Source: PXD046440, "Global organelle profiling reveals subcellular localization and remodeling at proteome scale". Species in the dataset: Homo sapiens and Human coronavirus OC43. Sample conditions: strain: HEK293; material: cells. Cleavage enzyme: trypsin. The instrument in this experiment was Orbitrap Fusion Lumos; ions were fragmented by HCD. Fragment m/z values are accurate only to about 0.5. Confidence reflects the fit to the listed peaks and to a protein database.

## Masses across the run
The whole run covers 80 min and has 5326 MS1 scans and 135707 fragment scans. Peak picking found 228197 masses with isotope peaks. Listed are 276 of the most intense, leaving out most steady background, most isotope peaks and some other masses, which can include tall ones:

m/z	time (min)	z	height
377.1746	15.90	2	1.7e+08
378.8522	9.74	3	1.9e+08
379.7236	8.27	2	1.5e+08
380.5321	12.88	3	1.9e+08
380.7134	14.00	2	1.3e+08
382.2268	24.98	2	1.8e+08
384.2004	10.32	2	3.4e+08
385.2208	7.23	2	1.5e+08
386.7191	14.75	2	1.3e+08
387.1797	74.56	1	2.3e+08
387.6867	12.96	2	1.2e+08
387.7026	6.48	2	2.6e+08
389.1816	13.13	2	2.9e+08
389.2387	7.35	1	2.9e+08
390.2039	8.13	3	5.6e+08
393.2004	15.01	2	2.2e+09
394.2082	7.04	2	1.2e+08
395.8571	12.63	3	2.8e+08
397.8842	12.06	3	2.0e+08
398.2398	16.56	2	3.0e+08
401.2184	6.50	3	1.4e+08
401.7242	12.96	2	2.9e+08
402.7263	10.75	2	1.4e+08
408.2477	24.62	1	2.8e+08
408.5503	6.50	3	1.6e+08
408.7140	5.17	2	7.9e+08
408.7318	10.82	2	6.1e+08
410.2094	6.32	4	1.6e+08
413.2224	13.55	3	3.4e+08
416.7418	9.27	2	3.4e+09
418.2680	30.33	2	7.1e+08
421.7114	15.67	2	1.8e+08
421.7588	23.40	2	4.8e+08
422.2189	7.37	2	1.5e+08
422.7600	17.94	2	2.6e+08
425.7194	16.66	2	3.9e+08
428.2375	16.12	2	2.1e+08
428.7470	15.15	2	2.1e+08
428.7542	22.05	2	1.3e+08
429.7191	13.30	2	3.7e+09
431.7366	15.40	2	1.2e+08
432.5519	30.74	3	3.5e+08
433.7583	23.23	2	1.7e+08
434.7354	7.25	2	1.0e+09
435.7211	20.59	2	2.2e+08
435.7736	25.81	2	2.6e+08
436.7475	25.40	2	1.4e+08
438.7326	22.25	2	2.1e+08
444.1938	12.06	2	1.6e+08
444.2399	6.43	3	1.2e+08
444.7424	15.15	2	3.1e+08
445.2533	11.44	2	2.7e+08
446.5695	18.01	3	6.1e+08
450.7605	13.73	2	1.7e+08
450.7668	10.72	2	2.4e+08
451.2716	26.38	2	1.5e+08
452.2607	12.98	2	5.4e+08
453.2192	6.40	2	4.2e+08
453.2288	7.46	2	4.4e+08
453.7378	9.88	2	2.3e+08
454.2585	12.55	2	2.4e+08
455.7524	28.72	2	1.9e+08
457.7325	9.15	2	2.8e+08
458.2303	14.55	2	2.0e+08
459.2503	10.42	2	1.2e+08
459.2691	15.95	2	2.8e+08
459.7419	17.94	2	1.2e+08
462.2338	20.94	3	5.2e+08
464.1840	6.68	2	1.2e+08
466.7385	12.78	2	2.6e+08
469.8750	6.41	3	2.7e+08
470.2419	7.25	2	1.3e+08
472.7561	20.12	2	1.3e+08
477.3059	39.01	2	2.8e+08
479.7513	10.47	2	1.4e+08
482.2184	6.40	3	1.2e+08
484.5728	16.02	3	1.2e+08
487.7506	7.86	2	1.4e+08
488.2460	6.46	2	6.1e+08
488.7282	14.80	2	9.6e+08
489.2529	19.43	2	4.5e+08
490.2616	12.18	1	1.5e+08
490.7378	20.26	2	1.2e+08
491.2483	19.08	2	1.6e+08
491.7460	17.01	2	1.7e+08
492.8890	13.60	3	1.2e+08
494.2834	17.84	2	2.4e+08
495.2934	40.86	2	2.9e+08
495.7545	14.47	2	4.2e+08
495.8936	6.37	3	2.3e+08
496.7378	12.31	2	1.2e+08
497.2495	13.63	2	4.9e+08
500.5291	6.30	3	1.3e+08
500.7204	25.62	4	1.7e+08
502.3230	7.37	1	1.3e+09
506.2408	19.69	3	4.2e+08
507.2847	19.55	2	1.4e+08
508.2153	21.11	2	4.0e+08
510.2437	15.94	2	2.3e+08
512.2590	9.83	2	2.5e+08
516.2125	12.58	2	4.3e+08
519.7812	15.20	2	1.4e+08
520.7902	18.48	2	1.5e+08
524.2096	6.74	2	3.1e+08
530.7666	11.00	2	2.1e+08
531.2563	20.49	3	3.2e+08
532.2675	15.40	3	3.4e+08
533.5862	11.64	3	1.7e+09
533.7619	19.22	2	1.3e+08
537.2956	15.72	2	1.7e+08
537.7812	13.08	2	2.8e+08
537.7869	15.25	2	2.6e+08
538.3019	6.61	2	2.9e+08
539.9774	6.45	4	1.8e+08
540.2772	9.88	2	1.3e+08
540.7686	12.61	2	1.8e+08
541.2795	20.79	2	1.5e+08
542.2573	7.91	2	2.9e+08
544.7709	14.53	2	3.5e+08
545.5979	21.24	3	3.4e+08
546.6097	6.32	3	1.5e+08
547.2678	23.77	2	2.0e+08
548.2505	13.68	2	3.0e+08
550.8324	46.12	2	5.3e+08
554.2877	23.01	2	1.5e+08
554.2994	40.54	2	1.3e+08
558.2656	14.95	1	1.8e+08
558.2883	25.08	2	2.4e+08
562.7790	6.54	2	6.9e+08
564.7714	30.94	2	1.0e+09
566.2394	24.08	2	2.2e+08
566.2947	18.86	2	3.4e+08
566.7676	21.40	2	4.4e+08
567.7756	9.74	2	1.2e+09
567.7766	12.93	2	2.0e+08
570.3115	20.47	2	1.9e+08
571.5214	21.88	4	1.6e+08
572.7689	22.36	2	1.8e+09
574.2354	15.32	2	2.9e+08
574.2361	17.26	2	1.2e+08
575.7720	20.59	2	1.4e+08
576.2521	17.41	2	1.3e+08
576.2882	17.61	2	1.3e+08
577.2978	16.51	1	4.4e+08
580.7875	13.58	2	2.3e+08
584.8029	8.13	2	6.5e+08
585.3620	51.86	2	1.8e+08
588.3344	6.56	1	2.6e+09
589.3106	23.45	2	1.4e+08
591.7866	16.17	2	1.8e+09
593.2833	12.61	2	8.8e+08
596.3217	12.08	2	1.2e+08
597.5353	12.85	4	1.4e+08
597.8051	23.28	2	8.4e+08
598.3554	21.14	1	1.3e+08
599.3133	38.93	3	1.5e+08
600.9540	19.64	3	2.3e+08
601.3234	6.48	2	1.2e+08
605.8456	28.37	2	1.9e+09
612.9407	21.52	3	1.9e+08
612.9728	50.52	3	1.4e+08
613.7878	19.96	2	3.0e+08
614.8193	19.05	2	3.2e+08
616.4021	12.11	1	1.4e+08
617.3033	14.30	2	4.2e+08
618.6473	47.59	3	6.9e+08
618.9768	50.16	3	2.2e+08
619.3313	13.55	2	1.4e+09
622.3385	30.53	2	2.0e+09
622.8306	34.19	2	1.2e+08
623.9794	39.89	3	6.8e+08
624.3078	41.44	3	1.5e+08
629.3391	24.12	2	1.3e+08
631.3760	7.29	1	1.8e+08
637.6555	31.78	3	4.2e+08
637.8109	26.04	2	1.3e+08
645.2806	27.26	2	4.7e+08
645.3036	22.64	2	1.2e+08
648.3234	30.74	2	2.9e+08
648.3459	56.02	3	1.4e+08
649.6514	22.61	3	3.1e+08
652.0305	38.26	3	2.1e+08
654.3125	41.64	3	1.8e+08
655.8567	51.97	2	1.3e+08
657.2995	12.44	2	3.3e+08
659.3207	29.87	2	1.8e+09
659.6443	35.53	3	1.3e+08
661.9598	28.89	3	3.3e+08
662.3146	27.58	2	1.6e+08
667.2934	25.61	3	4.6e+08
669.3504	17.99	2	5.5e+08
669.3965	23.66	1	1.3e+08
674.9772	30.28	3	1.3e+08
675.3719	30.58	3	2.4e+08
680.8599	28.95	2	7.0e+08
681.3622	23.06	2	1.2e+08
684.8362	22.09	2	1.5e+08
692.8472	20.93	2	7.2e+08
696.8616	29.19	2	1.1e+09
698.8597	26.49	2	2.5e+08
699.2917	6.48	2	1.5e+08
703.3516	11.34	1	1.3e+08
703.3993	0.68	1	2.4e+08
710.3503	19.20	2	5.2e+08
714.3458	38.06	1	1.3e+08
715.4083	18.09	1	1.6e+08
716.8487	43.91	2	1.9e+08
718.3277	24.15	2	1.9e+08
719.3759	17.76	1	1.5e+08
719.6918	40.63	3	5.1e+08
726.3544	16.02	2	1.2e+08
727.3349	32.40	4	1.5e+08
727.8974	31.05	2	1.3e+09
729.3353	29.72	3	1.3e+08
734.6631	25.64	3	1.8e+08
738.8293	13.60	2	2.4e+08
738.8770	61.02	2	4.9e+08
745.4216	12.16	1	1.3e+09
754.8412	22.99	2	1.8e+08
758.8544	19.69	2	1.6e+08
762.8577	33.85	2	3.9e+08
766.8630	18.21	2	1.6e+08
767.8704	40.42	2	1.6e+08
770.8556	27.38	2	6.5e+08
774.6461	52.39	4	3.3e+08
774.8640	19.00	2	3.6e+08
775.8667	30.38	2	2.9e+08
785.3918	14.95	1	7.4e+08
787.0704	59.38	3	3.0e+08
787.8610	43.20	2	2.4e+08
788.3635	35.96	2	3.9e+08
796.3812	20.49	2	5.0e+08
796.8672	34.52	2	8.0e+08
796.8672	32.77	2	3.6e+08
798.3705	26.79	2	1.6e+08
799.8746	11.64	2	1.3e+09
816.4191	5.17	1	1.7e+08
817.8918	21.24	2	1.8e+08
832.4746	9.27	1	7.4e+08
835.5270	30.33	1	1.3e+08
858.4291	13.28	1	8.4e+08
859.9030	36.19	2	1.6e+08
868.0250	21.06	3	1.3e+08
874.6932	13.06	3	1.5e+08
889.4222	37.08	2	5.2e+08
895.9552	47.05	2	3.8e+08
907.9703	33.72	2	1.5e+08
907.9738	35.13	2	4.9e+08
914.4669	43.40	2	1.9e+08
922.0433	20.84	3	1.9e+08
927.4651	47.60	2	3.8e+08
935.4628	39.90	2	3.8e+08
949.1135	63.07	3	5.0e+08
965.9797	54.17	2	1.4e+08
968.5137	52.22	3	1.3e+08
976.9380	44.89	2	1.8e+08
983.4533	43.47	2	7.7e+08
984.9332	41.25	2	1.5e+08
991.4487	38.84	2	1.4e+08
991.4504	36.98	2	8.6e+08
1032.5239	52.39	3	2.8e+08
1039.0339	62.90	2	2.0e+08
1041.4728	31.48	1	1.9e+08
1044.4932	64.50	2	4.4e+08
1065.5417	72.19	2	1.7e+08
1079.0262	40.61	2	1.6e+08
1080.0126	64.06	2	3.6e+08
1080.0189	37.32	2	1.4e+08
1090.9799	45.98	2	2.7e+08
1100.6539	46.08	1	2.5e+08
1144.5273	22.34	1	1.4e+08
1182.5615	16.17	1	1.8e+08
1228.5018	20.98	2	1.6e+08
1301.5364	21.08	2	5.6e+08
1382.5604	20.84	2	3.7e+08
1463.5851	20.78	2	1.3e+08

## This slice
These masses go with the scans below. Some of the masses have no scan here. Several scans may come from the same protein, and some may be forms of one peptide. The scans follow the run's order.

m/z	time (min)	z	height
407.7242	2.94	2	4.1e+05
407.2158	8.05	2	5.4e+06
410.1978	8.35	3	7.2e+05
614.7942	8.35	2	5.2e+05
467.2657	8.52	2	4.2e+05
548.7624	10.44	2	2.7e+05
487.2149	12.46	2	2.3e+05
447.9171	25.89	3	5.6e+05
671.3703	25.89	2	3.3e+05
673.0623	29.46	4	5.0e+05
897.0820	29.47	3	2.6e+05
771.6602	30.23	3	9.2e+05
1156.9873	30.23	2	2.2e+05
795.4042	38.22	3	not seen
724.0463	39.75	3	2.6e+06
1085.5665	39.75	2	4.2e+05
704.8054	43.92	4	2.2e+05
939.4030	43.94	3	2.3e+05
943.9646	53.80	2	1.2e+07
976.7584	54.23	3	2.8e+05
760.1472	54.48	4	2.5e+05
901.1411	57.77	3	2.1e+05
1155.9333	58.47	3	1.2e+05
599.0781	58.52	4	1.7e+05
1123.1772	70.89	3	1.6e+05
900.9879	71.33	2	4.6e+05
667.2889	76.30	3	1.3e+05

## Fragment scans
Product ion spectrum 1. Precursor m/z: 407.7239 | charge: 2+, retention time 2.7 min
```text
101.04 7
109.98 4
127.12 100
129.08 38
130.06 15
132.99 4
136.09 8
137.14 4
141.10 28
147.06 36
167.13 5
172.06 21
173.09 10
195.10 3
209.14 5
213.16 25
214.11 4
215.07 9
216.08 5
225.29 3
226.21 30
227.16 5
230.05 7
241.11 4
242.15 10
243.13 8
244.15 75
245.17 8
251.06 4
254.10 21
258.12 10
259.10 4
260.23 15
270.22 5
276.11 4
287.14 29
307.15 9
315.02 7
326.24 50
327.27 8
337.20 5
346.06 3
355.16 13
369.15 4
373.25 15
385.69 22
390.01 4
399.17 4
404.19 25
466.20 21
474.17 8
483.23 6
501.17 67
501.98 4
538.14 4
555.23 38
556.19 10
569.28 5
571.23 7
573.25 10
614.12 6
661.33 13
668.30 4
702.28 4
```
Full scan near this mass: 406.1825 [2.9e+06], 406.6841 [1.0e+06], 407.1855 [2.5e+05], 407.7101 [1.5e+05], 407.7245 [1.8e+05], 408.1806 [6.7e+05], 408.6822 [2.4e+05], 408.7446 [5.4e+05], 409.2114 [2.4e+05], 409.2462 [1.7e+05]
Identified fragments: {"147.06": "y(1)", "474.17": "y(4)", "668.30": "b(6)", "129.08": "y(1)-H2O", "226.21": "b(2)-H2O or y(2)-H2O", "244.15": "y(2) or b(2)"}
Assignment: SRPETPK
Reliability: 70%
Lower-ranked matches: anything else (30%)
Protein: Nipped-B-like protein (NIPBL, Q6KC79), if the peptide is right

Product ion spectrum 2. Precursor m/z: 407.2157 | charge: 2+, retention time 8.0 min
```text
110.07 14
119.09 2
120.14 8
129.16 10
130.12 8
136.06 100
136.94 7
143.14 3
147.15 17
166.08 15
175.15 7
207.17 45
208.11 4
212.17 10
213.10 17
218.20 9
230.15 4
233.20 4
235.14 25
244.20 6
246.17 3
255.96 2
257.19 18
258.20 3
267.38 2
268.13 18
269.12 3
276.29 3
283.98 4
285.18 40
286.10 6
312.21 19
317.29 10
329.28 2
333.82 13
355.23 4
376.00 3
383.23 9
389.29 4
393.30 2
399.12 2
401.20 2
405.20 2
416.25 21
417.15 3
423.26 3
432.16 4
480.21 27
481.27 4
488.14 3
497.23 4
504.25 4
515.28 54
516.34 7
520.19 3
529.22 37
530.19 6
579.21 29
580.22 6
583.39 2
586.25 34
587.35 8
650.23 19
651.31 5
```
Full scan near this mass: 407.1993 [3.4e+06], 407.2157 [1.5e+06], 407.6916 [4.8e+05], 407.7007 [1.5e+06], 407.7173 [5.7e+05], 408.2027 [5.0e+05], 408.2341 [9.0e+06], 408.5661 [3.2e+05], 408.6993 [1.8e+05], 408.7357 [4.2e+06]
Identified fragments: {"147.15": "y(1)", "218.20": "y(2)", "317.29": "y(3)", "529.22": "y(5)", "333.82": "y(6)^2", "285.18": "b(2)", "497.23": "b(4)", "129.16": "y(1)-H2O", "257.19": "a(2)", "110.07": "immonium H", "530.19": "y(5) iso1"}
Assignment: FHPDVAK
Reliability: 99%
Protein: Kinesin light chain 2 (KLC2, Q9H0B6)

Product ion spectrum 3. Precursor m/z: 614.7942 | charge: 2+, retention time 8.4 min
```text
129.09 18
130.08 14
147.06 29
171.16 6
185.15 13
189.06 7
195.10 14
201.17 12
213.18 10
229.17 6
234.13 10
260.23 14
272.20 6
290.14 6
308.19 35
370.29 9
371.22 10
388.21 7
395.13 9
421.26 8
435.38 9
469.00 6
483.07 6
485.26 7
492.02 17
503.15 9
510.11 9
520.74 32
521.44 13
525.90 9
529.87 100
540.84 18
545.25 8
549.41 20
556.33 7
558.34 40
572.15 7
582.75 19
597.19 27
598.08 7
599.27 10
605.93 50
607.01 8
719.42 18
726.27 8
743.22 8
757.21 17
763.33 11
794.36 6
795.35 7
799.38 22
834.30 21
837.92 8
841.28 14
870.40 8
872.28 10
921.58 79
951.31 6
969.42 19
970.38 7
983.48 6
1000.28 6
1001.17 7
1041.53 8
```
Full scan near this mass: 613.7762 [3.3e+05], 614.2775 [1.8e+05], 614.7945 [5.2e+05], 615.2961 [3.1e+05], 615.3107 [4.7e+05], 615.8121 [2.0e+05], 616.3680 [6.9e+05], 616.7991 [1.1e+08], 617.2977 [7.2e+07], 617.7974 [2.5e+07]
Identified fragments: {"147.06": "y(1)", "260.23": "y(2)", "388.21": "y(3)", "503.15": "y(4)", "719.42": "y(6)", "834.30": "y(7)", "921.58": "y(8)", "529.87": "y(9)^2", "558.34": "y(10)^2", "171.16": "b(2)", "308.19": "b(3)", "395.13": "b(4)", "510.11": "b(5)", "597.19": "b(6)", "726.27": "b(7)", "841.28": "b(8)", "969.42": "b(9)", "129.09": "y(1)-H2O", "370.29": "y(3)-H2O", "371.22": "y(3)-NH3", "1041.53": "y(9)-NH3", "520.74": "y(9)-H2O^2", "290.14": "b(3)-H2O", "951.31": "b(9)-H2O", "605.93": "parent-H2O^2", "598.08": "b(6) iso1", "970.38": "b(9) iso1"}
Assignment: LGHSDSEDQLK
Reliability: 99%
Protein: E3 ubiquitin-protein ligase HERC2 (HERC2, O95714)

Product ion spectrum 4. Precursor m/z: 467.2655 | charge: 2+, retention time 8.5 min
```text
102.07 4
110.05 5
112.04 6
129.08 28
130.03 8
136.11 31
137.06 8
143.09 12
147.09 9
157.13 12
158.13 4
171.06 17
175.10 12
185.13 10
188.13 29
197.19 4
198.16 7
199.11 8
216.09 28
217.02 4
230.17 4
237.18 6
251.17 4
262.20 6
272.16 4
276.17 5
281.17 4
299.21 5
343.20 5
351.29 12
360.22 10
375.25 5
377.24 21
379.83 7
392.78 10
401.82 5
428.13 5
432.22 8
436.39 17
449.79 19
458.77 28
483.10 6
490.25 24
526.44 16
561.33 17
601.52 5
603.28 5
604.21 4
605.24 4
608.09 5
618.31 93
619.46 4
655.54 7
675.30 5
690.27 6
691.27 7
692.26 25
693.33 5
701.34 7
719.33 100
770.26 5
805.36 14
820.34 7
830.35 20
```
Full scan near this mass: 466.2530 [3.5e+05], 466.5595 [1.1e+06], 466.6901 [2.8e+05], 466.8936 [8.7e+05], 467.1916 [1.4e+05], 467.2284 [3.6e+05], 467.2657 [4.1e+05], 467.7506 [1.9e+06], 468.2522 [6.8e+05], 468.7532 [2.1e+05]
Identified fragments: none
Assignment: not identified

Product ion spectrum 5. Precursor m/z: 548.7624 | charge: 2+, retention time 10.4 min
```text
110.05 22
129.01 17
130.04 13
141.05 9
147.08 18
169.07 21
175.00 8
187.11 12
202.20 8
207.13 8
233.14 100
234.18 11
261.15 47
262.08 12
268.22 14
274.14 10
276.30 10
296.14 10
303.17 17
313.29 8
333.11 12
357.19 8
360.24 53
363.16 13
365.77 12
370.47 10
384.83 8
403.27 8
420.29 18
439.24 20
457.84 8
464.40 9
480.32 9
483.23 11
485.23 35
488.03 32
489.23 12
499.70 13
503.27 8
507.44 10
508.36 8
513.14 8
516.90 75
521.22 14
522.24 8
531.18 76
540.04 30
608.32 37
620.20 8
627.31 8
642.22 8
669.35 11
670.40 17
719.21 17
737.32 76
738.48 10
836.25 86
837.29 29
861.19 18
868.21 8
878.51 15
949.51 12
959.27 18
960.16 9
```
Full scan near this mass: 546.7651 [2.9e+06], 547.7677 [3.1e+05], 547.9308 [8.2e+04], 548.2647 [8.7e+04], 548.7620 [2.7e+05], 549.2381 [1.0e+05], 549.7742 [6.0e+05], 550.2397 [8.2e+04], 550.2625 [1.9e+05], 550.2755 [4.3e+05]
Identified fragments: {"147.08": "y(1)", "262.08": "y(2)", "363.16": "y(3)", "521.22": "y(5)", "608.32": "y(6)", "737.32": "y(7)", "836.25": "y(8)", "949.51": "y(9)", "261.15": "b(2)", "360.24": "b(3)", "489.23": "b(4)", "129.01": "y(1)-H2O", "503.27": "y(5)-H2O", "233.14": "a(2)", "540.04": "parent-H2O^2", "738.48": "y(7) iso1", "837.29": "y(8) iso1"}
Assignment: M[Oxidation]LVESGTTDK
Reliability: 99%
Protein: E3 ubiquitin-protein ligase HERC2 (HERC2, O95714)

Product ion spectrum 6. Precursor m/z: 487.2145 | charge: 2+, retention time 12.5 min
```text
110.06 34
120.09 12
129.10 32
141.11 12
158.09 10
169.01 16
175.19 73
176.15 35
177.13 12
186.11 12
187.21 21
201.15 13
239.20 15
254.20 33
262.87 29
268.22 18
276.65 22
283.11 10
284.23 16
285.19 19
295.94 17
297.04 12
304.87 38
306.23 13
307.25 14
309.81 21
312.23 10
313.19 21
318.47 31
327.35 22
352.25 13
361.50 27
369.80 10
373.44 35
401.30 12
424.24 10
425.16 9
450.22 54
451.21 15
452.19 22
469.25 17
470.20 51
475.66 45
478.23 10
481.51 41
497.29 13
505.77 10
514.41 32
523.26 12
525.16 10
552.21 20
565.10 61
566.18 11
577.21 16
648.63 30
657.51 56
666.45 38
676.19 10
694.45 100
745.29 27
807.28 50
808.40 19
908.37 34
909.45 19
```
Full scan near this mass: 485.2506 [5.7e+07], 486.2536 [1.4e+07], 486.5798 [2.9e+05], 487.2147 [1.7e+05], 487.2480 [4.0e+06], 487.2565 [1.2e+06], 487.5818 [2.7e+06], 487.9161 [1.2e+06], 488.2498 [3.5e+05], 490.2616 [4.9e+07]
Identified fragments: none
Assignment: no reliable match

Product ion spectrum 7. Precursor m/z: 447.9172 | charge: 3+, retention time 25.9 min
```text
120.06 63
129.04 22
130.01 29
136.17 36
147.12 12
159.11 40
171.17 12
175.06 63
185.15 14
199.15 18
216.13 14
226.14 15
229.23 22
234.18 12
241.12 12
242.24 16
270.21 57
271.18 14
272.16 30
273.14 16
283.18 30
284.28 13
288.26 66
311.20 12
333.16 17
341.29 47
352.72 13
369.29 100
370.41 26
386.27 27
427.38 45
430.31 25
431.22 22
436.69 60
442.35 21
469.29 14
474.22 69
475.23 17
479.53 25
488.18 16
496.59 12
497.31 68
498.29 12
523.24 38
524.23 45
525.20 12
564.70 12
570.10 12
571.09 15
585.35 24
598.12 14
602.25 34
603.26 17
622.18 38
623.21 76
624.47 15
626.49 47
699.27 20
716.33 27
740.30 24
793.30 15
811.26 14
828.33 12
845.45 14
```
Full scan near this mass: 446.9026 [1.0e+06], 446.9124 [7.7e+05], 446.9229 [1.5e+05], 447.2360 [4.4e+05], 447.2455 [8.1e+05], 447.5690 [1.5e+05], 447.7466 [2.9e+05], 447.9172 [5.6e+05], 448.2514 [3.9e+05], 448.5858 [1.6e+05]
Identified fragments: {"175.06": "y(1)", "288.26": "y(2)", "474.22": "y(3)", "602.25": "y(4)", "716.33": "y(5)", "845.45": "y(6)", "270.21": "b(2)", "369.29": "b(3)", "185.15": "b(3)^2", "497.31": "b(4)", "626.49": "b(5)", "740.30": "b(6)", "129.04": "a(1)", "242.24": "a(2)", "341.29": "a(3)", "159.11": "immonium W", "370.41": "b(3) iso1", "475.23": "y(3) iso1", "498.29": "b(4) iso1", "603.26": "y(4) iso1"}
Assignment: RLVQENQWLR
Reliability: 99%
Protein: Kinesin light chain 2 (KLC2, Q9H0B6)

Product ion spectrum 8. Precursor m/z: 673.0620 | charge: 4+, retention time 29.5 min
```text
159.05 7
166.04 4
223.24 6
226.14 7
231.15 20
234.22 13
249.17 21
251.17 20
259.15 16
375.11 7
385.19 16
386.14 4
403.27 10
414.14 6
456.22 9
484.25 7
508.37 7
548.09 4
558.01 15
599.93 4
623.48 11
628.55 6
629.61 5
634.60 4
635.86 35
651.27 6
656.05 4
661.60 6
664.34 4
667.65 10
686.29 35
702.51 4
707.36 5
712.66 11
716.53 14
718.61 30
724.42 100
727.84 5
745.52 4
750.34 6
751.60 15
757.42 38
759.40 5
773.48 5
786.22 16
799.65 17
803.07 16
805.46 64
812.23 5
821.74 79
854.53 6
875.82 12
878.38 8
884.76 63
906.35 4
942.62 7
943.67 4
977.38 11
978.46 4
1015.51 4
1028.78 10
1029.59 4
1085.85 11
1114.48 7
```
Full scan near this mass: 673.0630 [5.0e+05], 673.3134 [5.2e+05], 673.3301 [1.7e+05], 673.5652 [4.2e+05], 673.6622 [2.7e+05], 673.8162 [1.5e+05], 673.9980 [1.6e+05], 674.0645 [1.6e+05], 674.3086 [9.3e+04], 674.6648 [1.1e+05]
Identified fragments: {"234.22": "y(2)", "906.35": "y(7)", "977.38": "y(8)", "1114.48": "y(9)", "558.01": "y(9)^2", "623.48": "y(10)^2", "716.53": "y(11)^2", "821.74": "y(13)^2", "942.62": "y(15)^2", "1028.78": "y(17)^2", "686.29": "y(17)^3", "1085.85": "y(18)^2", "724.42": "y(18)^3", "757.42": "y(19)^3", "786.22": "y(20)^3", "805.46": "y(21)^3", "759.40": "y(6)-H2O", "259.15": "b(2)-H2O", "403.27": "b(4)-H2O", "249.17": "a(2)", "159.05": "immonium W", "978.46": "y(8) iso1"}
Assignment: EFGSVNGDNKPIWMHAEEREESK
Reliability: 99%
Protein: Kinesin light chain 2 (KLC2, Q9H0B6)

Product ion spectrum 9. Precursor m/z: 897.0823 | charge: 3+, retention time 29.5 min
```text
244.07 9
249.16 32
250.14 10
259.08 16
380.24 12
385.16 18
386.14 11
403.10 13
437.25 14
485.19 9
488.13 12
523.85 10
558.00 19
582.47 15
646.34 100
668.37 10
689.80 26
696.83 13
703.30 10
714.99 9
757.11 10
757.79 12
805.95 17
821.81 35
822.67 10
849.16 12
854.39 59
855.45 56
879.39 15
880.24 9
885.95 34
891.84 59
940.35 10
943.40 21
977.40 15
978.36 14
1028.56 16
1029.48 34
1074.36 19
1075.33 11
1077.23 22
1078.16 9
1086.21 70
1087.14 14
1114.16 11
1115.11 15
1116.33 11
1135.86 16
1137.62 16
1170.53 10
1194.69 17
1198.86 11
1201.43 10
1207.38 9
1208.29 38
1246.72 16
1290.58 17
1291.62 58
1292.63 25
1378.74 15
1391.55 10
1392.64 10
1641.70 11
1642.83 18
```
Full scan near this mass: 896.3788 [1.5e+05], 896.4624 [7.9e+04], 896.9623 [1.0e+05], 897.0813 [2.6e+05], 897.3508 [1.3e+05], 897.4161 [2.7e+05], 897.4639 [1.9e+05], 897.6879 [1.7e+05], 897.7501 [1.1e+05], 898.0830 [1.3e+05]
Same neutral mass as scan 8, in a different charge state and at about the same time. Shared peaks include that scan's y(8), y(9)^2, y(13)^2, y(17)^2 and y(19)^3.
Identified fragments: {"977.40": "y(8)", "558.00": "y(9)^2", "1641.70": "y(13)", "821.81": "y(13)^2", "1028.56": "y(17)^2", "757.11": "y(19)^3", "1207.38": "y(21)^2", "854.39": "y(22)^3", "259.08": "b(2)-H2O", "403.10": "b(4)-H2O", "249.16": "a(2)"}
Assignment: EFGSVNGDNKPIWMHAEEREESK
Reliability: 90%
Protein: Kinesin light chain 2 (KLC2, Q9H0B6)

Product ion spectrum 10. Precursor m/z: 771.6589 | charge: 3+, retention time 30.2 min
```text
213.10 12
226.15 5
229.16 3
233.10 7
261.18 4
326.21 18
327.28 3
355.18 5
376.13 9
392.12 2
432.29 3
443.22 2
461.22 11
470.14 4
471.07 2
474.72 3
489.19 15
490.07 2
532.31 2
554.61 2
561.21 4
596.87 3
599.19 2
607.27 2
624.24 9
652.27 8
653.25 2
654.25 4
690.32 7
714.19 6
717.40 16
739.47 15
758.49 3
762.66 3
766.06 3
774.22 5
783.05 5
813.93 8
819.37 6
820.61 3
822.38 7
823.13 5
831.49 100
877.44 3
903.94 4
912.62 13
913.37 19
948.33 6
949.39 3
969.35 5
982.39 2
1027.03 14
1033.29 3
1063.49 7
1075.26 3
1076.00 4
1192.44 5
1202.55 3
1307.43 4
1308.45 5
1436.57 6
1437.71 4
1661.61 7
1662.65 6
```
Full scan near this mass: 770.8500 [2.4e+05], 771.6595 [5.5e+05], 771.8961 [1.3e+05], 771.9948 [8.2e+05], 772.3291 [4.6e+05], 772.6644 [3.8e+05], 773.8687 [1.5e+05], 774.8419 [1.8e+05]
Identified fragments: {"432.29": "y(3)", "690.32": "y(5)", "819.37": "y(6)", "948.33": "y(7)", "474.72": "y(7)^2", "1063.49": "y(8)", "532.31": "y(8)^2", "1192.44": "y(9)", "596.87": "y(9)^2", "1307.43": "y(10)", "654.25": "y(10)^2", "1436.57": "y(11)", "1661.61": "y(13)", "831.49": "y(13)^2", "913.37": "y(14)^2", "969.35": "y(15)^2", "1027.03": "y(16)^2", "717.40": "y(17)^3", "261.18": "b(2)", "376.13": "b(3)", "489.19": "b(4)", "652.27": "b(5)", "877.44": "b(7)", "822.38": "y(13)-H2O^2", "903.94": "y(14)-H2O^2", "233.10": "a(2)", "461.22": "a(4)", "624.24": "a(5)", "490.07": "b(4) iso1", "653.25": "b(5) iso1", "949.39": "y(7) iso1", "1437.71": "y(11) iso1", "1662.65": "y(13) iso1"}
Assignment: YPDLYPQEDEDEEEEREK
Reliability: 99%
Protein: Mitochondrial intermembrane space import and assembly protein 40 (CHCHD4, Q8N4Q1)

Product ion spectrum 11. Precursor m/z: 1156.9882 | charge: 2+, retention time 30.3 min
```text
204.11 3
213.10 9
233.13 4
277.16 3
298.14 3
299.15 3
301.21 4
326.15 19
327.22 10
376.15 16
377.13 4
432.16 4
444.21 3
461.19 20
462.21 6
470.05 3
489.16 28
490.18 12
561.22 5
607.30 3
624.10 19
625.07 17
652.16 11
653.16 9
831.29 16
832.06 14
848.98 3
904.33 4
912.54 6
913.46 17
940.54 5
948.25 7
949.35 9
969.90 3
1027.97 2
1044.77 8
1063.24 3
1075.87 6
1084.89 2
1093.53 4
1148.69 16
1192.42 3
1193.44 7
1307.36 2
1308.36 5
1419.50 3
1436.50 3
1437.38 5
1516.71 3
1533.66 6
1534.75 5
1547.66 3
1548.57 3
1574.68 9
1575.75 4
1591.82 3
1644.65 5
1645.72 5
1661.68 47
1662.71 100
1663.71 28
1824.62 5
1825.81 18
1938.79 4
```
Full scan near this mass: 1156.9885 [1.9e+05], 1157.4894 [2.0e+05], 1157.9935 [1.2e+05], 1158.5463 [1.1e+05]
Same neutral mass as scan 10, at another charge and at about the same time. The peaks in common include scan 10's y(3), y(7), y(8), y(9), y(10), y(11), y(13) and y(13)^2.
Identified fragments: {"432.16": "y(3)", "561.22": "y(4)", "948.25": "y(7)", "1063.24": "y(8)", "1192.42": "y(9)", "1307.36": "y(10)", "1436.50": "y(11)", "1661.68": "y(13)", "831.29": "y(13)^2", "1824.62": "y(14)", "376.15": "b(3)", "489.16": "b(4)", "652.16": "b(5)", "1419.50": "y(11)-NH3", "1547.66": "y(12)-NH3", "1644.65": "y(13)-NH3", "233.13": "a(2)", "461.19": "a(4)", "624.10": "a(5)", "1093.53": "a(9)", "377.13": "b(3) iso1", "490.18": "b(4) iso1", "1645.72": "y(13)-NH3 iso1"}
Assignment: YPDLYPQEDEDEEEEREK
Reliability: 99%
Protein: Mitochondrial intermembrane space import and assembly protein 40 (CHCHD4, Q8N4Q1)

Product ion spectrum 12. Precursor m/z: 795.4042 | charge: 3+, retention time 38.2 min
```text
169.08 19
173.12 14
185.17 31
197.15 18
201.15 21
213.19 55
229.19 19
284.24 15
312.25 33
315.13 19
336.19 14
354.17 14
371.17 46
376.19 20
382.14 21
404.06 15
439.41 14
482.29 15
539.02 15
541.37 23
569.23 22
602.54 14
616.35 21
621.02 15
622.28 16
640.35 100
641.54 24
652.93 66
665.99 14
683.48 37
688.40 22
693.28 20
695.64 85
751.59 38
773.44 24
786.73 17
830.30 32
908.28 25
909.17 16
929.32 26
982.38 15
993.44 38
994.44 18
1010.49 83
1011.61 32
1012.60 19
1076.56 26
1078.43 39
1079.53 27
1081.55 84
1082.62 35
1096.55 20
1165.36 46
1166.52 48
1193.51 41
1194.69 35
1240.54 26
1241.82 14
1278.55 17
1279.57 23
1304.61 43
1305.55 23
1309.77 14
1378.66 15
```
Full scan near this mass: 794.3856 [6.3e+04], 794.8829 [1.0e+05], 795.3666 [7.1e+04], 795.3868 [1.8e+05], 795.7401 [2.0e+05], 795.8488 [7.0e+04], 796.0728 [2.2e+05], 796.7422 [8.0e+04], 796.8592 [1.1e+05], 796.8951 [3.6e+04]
Identified fragments: none
Assignment: not identified

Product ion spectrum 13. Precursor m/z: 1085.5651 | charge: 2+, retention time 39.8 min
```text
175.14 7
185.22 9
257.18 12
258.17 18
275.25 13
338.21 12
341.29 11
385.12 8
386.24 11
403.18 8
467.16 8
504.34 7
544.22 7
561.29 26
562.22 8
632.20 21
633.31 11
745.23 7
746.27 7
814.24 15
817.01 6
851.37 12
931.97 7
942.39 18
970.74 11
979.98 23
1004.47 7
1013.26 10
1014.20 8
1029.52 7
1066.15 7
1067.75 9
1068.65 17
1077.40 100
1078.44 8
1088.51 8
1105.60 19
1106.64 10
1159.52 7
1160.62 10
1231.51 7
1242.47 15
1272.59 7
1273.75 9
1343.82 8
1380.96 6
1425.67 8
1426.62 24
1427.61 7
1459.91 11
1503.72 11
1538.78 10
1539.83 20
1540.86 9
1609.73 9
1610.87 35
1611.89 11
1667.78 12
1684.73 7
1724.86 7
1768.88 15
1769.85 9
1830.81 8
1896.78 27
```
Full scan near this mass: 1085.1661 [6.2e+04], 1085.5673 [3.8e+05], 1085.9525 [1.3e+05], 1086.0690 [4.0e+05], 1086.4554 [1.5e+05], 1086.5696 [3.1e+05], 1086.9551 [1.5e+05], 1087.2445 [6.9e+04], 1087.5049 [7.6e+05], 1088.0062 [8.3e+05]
Identified fragments: {"275.25": "y(2)", "403.18": "y(3)", "504.34": "y(4)", "561.29": "y(5)", "632.20": "y(6)", "745.23": "y(7)", "1159.52": "y(10)", "1272.59": "y(11)", "851.37": "y(14)^2", "979.98": "y(16)^2", "1029.52": "y(17)^2", "341.29": "b(3)", "1425.67": "b(11)", "1538.78": "b(12)", "1609.73": "b(13)", "257.18": "y(2)-H2O", "258.17": "y(2)-NH3", "385.12": "y(3)-H2O", "386.24": "y(3)-NH3", "544.22": "y(5)-NH3", "970.74": "y(16)-H2O^2", "185.22": "a(2)", "1077.40": "parent-NH3^2", "562.22": "y(5) iso1", "633.31": "y(6) iso1"}
Assignment: LVQENQWLREELAGTQQK
Reliability: 99%
Protein: Kinesin light chain 2 (KLC2, Q9H0B6)

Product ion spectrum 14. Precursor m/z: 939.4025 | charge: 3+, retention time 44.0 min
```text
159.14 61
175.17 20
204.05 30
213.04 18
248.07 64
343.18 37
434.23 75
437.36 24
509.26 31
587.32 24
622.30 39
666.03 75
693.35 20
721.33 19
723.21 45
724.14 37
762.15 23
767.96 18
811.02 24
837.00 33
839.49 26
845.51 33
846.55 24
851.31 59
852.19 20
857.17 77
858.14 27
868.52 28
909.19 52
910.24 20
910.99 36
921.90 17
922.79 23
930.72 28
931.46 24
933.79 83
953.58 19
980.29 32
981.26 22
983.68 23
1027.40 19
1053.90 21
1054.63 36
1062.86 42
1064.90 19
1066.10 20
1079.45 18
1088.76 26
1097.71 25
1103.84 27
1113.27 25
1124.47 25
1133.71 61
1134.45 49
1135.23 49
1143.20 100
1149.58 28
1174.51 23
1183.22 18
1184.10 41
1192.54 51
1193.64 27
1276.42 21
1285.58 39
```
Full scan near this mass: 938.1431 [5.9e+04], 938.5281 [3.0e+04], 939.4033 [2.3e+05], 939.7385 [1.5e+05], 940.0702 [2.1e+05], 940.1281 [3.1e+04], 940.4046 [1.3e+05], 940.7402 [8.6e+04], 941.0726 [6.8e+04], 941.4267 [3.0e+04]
Identified fragments: {"175.17": "y(1)", "437.36": "y(6)^2", "1174.51": "y(9)", "666.03": "y(10)^2", "723.21": "y(11)^2", "845.51": "y(13)^2", "953.58": "y(15)^2", "1062.86": "y(17)^2", "762.15": "y(18)^3", "857.17": "y(20)^3", "248.07": "b(2)", "434.23": "b(3)", "693.35": "b(5)", "1183.22": "y(19)-H2O^2", "933.79": "parent-H2O^3", "159.14": "immonium W"}
Assignment: SC[Carbamidomethyl]WVC[Carbamidomethyl]FATDEDDRTAEWVRPC[Carbamidomethyl]R
Reliability: 99%
Protein: E3 ubiquitin-protein ligase MARCHF5 (MARCHF5, Q9NX47)

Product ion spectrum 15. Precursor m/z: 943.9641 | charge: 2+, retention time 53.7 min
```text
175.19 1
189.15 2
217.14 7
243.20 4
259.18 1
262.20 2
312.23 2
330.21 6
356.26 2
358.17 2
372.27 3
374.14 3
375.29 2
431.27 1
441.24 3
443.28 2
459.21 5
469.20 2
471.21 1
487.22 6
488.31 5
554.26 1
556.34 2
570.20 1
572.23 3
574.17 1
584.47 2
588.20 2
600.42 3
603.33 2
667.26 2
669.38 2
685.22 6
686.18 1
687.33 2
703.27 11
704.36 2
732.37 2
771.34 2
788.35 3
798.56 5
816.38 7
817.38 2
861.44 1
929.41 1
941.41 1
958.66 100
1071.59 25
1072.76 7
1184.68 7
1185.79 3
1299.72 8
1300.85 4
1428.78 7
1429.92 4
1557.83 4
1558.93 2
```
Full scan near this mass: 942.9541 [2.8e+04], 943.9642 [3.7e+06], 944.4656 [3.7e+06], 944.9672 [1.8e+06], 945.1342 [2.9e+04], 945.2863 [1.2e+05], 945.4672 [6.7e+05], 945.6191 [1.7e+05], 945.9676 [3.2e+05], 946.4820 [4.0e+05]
Identified fragments: {"217.14": "y(2)", "572.23": "y(5)", "703.27": "y(6)", "816.38": "y(7)", "1299.72": "y(11)", "1428.78": "y(12)", "459.21": "b(3)", "588.20": "b(4)", "958.66": "b(7)", "1071.59": "b(8)", "1184.68": "b(9)", "798.56": "y(7)-H2O", "441.24": "b(3)-H2O", "685.22": "b(5)-NH3", "686.18": "b(5)-NH3 iso1", "704.36": "y(6) iso1", "817.38": "y(7) iso1", "1072.76": "b(8) iso1", "1300.85": "y(11) iso1", "1429.92": "y(12) iso1"}
Assignment: [Carbamidomethyl]-QC[Carbamidomethyl]LENQQLIMQRATP
Reliability: 90%
Protein: POC1 centriolar protein homolog A (POC1A, Q8NBT0)

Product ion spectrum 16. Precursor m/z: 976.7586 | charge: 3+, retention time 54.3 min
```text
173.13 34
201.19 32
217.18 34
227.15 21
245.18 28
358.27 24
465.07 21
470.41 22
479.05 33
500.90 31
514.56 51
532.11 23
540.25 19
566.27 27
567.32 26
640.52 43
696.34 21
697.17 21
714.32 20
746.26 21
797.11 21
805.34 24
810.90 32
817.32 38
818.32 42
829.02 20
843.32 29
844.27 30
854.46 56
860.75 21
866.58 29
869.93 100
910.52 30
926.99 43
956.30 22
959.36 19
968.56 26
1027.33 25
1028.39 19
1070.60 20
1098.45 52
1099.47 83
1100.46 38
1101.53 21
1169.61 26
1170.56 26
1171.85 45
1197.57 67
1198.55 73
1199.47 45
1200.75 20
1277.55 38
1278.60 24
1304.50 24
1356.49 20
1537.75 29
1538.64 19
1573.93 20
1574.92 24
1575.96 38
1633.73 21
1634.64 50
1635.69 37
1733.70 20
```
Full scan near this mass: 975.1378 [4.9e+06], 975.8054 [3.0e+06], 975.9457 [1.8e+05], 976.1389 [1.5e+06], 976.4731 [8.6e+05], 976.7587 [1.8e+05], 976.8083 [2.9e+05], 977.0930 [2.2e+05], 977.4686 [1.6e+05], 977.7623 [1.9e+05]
Identified fragments: none
Assignment: no confident match

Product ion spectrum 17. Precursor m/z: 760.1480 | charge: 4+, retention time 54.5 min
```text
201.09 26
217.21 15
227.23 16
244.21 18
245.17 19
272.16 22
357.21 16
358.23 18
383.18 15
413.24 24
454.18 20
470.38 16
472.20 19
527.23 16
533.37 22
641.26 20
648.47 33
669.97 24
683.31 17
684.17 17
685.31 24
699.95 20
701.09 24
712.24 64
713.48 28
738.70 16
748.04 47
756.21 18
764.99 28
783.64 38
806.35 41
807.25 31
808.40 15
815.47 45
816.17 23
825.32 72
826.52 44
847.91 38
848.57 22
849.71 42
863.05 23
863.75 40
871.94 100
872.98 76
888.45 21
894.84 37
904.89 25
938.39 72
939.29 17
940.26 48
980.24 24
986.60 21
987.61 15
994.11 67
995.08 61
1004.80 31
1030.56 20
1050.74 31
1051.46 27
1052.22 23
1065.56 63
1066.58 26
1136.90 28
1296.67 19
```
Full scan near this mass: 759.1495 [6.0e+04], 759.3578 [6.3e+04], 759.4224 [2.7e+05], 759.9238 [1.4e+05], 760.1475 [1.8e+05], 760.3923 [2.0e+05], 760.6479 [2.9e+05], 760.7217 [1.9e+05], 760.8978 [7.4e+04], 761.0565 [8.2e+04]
Identified fragments: {"527.23": "y(4)", "641.26": "y(5)", "712.24": "y(6)", "825.32": "y(7)", "413.24": "y(7)^2", "938.39": "y(8)", "1051.46": "y(9)", "648.47": "y(11)^2", "1004.80": "y(17)^2", "1136.90": "y(19)^2", "357.21": "b(3)", "383.18": "b(7)^2", "1030.56": "b(9)", "764.99": "b(13)^2", "815.47": "b(14)^2", "871.94": "b(15)^2", "994.11": "b(17)^2", "1050.74": "b(18)^2", "806.35": "b(14)-H2O^2", "863.05": "b(15)-H2O^2", "826.52": "y(7) iso1", "939.29": "y(8) iso1"}
Assignment: NELHSALQHPQLC[Carbamidomethyl]TLPFLILANHQDK
Reliability: 99%
Protein: ADP-ribosylation factor-like protein 15 (ARL15, Q9NXU5)

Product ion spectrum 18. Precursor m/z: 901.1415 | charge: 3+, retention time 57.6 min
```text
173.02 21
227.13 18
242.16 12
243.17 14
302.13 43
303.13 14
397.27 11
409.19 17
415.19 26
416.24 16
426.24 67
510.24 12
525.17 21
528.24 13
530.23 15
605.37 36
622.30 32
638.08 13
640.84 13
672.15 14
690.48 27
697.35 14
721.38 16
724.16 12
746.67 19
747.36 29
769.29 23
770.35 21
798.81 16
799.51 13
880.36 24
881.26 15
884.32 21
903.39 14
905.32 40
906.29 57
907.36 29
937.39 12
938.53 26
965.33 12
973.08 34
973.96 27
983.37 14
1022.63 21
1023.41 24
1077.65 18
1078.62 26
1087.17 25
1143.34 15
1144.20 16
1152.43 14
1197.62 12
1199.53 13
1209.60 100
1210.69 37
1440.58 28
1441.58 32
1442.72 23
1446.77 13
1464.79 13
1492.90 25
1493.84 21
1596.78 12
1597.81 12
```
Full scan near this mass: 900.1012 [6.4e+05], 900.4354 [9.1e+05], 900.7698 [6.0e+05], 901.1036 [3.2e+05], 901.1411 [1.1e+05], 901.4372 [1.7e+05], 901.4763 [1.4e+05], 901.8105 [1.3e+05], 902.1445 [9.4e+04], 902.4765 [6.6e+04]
Identified fragments: {"426.24": "y(4)", "525.17": "y(5)", "622.30": "y(6)", "769.29": "y(7)", "884.32": "y(8)", "1209.60": "y(11)", "903.39": "b(9)", "1077.65": "b(11)", "690.48": "b(14)^2", "1492.90": "b(15)", "409.19": "y(4)-NH3", "530.23": "b(5)-NH3 or b(11)-H2O^2", "747.36": "y(14)^2 or b(15)^2", "1210.69": "y(11) iso1"}
Assignment: VPRPPATLASSMGNLPEVDFPVPPGR
Reliability: 90%
Protein: POC1 centriolar protein homolog A (POC1A, Q8NBT0)

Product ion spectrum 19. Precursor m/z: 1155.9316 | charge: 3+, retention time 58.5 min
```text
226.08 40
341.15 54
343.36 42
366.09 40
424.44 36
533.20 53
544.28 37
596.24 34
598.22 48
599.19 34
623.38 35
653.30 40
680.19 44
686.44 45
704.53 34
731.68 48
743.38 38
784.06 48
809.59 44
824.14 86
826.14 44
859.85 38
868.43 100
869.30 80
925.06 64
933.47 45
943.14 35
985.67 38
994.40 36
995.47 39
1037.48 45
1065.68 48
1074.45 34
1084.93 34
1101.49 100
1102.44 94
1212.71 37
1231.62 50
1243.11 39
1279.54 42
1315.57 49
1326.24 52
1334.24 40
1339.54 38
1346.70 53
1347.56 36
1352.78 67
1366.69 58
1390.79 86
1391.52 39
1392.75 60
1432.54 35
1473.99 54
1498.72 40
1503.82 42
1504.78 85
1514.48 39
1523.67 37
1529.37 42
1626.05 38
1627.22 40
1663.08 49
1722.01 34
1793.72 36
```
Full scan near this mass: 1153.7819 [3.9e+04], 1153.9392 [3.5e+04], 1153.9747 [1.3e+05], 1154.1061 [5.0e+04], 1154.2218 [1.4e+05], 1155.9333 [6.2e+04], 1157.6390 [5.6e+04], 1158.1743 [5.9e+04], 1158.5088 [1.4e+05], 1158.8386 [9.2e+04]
Identified fragments: {"680.19": "y(6)", "933.47": "y(9)", "1101.49": "y(11)", "1390.79": "y(13)", "1503.82": "y(14)", "1498.72": "y(30)^2", "598.22": "b(5)", "994.40": "b(9)", "1065.68": "b(10)", "704.53": "b(14)^2", "868.43": "b(18)^2", "925.06": "b(19)^2", "1231.62": "b(24)^2 or b(12)-H2O"}
Assignment: RLQAEPGIEAPSGTEAGALLLC[Carbamidomethyl]EPAGPVYTAGLR picked at isotope +1
Reliability: 90%
Protein: Octanoyl-[acyl-carrier-protein]:protein N-octanoyltransferase LIPT2, mitochondrial (LIPT2, A6NK58)

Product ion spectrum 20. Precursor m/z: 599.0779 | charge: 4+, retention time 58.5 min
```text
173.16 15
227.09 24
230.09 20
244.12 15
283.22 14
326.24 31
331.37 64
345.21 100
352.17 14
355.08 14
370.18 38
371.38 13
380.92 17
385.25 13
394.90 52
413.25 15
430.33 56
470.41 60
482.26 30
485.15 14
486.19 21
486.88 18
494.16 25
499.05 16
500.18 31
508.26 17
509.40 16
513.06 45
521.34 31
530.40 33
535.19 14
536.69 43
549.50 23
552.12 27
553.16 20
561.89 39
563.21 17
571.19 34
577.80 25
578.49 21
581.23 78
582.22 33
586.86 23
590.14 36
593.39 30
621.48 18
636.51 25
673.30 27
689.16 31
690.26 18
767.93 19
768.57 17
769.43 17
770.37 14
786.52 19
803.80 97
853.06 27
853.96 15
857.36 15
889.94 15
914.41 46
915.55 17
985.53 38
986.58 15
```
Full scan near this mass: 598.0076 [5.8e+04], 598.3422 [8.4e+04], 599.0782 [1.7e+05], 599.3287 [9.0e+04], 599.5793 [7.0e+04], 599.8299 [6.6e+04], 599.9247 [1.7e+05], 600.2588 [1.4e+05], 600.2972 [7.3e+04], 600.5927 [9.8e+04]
Identified fragments: {"673.30": "y(6)", "786.52": "y(7)", "857.36": "y(8)", "914.41": "y(9)", "985.53": "y(10)", "561.89": "y(11)^2", "767.93": "y(15)^2", "803.80": "y(16)^2", "853.06": "y(17)^2", "552.12": "b(5)", "689.16": "b(6)", "345.21": "b(6)^2", "394.90": "b(7)^2", "430.33": "b(8)^2", "486.88": "b(9)^2", "530.40": "b(10)^2", "586.86": "b(11)^2", "636.51": "b(12)^2", "470.41": "b(13)^3", "494.16": "b(14)^3", "513.06": "b(15)^3", "536.69": "b(16)^3", "593.39": "b(18)^3", "485.15": "y(4)-H2O", "486.19": "y(4)-NH3", "577.80": "b(11)-H2O^2", "690.26": "b(6) iso1", "915.55": "y(9) iso1", "986.58": "y(10) iso1"}
Assignment: HEDLGHVALSLVHAGALGIEQVK
Reliability: 99%
Protein: E3 ubiquitin-protein ligase HERC2 (HERC2, O95714) (or a close relative)

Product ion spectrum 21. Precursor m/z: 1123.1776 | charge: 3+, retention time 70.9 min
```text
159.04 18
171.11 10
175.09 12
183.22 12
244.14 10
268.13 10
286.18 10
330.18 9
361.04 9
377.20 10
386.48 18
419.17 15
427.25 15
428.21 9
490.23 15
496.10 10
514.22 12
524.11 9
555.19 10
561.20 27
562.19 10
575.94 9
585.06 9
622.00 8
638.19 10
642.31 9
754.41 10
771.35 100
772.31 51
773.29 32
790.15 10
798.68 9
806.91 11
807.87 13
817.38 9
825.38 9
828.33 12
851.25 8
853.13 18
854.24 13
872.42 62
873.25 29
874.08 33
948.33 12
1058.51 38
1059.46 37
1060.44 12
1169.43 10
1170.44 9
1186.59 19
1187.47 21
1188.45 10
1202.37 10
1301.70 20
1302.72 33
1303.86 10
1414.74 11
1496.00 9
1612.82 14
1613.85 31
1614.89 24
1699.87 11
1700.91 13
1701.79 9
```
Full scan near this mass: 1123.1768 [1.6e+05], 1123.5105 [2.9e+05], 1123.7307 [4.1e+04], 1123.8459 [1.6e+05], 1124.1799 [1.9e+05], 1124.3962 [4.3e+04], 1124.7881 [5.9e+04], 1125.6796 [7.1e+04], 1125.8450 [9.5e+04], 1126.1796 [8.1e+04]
Identified fragments: {"175.09": "y(1)", "419.17": "y(3)", "490.23": "y(4)", "561.20": "y(5)", "771.35": "y(7)", "872.42": "y(8)", "1058.51": "y(9)", "1186.59": "y(10)", "1301.70": "y(11)", "1414.74": "y(12)", "1612.82": "y(14)", "806.91": "y(14)^2", "1699.87": "y(15)", "361.04": "b(4)", "524.11": "b(5)", "853.13": "b(8)", "427.25": "b(8)^2", "754.41": "y(7)-NH3", "948.33": "b(9)-H2O", "496.10": "a(5)", "562.19": "y(5) iso1", "772.31": "y(7) iso1", "873.25": "y(8) iso1", "1700.91": "y(15) iso1"}
Assignment: GTSDYDDVLSC[Carbamidomethyl]EYYSPTLDQWTPIAAMLR
Reliability: 99%
Protein: Kelch-like protein 9 (KLHL9, Q9P2J3)

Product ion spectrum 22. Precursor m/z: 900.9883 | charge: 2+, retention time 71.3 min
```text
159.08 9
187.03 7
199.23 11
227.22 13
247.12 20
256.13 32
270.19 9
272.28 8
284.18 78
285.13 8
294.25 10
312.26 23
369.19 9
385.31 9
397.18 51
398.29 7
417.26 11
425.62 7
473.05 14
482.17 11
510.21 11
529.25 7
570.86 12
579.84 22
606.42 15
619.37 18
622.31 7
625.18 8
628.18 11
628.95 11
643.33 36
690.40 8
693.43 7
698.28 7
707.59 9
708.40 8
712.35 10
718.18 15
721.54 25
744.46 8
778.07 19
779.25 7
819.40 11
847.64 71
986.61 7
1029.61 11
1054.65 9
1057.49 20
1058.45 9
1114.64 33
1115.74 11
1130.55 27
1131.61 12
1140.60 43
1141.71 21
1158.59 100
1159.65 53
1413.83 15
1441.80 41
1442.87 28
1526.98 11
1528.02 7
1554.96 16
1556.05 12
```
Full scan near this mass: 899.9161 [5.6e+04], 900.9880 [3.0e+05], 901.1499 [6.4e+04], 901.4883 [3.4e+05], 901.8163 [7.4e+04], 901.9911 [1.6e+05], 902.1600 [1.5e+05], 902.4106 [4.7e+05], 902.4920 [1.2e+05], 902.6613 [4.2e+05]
Identified fragments: {"247.12": "y(2)", "643.33": "y(5)", "744.46": "y(6)", "270.19": "b(2)", "417.26": "b(3)", "718.18": "b(6)", "847.64": "b(7)", "1057.49": "b(9)", "1158.59": "b(10)", "579.84": "b(10)^2", "1441.80": "b(12)", "721.54": "b(12)^2", "1554.96": "b(13)", "778.07": "b(13)^2", "625.18": "y(5)-H2O", "1140.60": "b(10)-H2O", "690.40": "a(6)", "819.40": "a(7)", "1029.61": "a(9)", "159.08": "immonium W", "1058.45": "b(9) iso1", "1141.71": "b(10)-H2O iso1", "1159.65": "b(10) iso1", "1442.87": "b(12) iso1", "1556.05": "b(13) iso1"}
Assignment: IRFPGFEPLTPWILD
Reliability: 99%
Protein: Interleukin enhancer-binding factor 2 (ILF2, Q12905)

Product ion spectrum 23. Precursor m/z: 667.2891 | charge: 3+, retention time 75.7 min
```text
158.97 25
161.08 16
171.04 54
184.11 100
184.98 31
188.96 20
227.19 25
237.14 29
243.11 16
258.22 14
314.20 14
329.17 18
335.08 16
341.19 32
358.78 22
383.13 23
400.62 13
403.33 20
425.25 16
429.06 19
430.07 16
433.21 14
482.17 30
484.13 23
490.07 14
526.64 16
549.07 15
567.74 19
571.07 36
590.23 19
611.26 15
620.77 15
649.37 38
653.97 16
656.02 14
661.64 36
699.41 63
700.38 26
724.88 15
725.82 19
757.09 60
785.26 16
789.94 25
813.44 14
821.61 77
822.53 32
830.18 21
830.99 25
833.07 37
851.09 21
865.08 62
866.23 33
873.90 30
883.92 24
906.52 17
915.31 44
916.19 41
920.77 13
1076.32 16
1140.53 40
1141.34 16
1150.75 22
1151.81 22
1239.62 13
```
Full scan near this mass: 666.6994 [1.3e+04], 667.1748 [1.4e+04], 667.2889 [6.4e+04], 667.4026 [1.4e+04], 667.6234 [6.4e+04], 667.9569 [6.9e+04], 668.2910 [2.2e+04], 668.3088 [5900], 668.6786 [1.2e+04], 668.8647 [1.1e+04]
Identified fragments: {"757.09": "y(12)^2", "920.77": "y(15)^2", "258.22": "b(2)", "571.07": "b(9)^2", "785.26": "b(13)^2 or y(6)-NH3", "661.64": "parent-H2O^3"}
Assignment: C[Carbamidomethyl]PDDFYVEDGIPC[Carbamidomethyl]KER
Reliability: 40%
Lower-ranked matches: anything else (60%)
Protein: Disintegrin and metalloproteinase domain-containing protein 29 (ADAM29, Q9UKF5), if the peptide is right

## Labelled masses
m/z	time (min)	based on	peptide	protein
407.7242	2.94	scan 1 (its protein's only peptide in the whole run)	SRPETPK (uncertain)	NIPBL, if the peptide is right (rests on one peptide)
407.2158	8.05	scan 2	FHPDVAK	KLC2
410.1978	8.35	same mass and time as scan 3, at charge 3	LGHSDSEDQLK	HERC2
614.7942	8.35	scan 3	LGHSDSEDQLK	HERC2
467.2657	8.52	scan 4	not assigned	-
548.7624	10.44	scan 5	M[Oxidation]LVESGTTDK	HERC2
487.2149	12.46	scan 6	not assigned	-
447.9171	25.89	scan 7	RLVQENQWLR	KLC2
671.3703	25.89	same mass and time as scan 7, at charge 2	RLVQENQWLR	KLC2
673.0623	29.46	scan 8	EFGSVNGDNKPIWMHAEEREESK	KLC2
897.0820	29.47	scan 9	EFGSVNGDNKPIWMHAEEREESK	KLC2
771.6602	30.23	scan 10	YPDLYPQEDEDEEEEREK	CHCHD4
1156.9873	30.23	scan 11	YPDLYPQEDEDEEEEREK	CHCHD4
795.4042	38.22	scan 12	not assigned	-
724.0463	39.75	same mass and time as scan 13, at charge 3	LVQENQWLREELAGTQQK	KLC2
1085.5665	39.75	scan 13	LVQENQWLREELAGTQQK	KLC2
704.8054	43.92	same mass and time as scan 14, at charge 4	SC[Carbamidomethyl]WVC[Carbamidomethyl]FATDEDDRTAEWVRPC[Carbamidomethyl]R	MARCHF5
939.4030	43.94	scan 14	SC[Carbamidomethyl]WVC[Carbamidomethyl]FATDEDDRTAEWVRPC[Carbamidomethyl]R	MARCHF5
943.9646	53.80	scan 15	[Carbamidomethyl]-QC[Carbamidomethyl]LENQQLIMQRATP	POC1A
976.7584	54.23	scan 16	not assigned	-
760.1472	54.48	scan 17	NELHSALQHPQLC[Carbamidomethyl]TLPFLILANHQDK	ARL15
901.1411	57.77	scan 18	VPRPPATLASSMGNLPEVDFPVPPGR	POC1A
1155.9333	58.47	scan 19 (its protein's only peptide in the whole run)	RLQAEPGIEAPSGTEAGALLLC[Carbamidomethyl]EPAGPVYTAGLR picked at isotope +1	LIPT2 (rests on one peptide)
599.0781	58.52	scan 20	HEDLGHVALSLVHAGALGIEQVK	HERC2 (or a close relative)
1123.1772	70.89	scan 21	GTSDYDDVLSC[Carbamidomethyl]EYYSPTLDQWTPIAAMLR	KLHL9
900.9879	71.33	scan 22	IRFPGFEPLTPWILD	ILF2
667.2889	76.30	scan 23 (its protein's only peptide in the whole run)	C[Carbamidomethyl]PDDFYVEDGIPC[Carbamidomethyl]KER (only a guess)	ADAM29, if the peptide is right (rests on one peptide)

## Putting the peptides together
- Scans 2, 7, 8, 9 and 13: 4 peptides of Kinesin light chain 2 (KLC2, Q9H0B6). These scans cover residues 101-119, 319-325 and 400-422 of its 622 residues.
- Scans 3, 5 and 20: 3 peptides of E3 ubiquitin-protein ligase HERC2 (HERC2, O95714). These scans cover residues 1447-1469, 1999-2008 and 4123-4133 of its 4834 residues. 1 of the peptides could also come from a close relative.
- Scans 15 and 18: 2 peptides of POC1 centriolar protein homolog A (POC1A, Q8NBT0). These scans cover residues 313-338 and 393-407 of its 407 residues.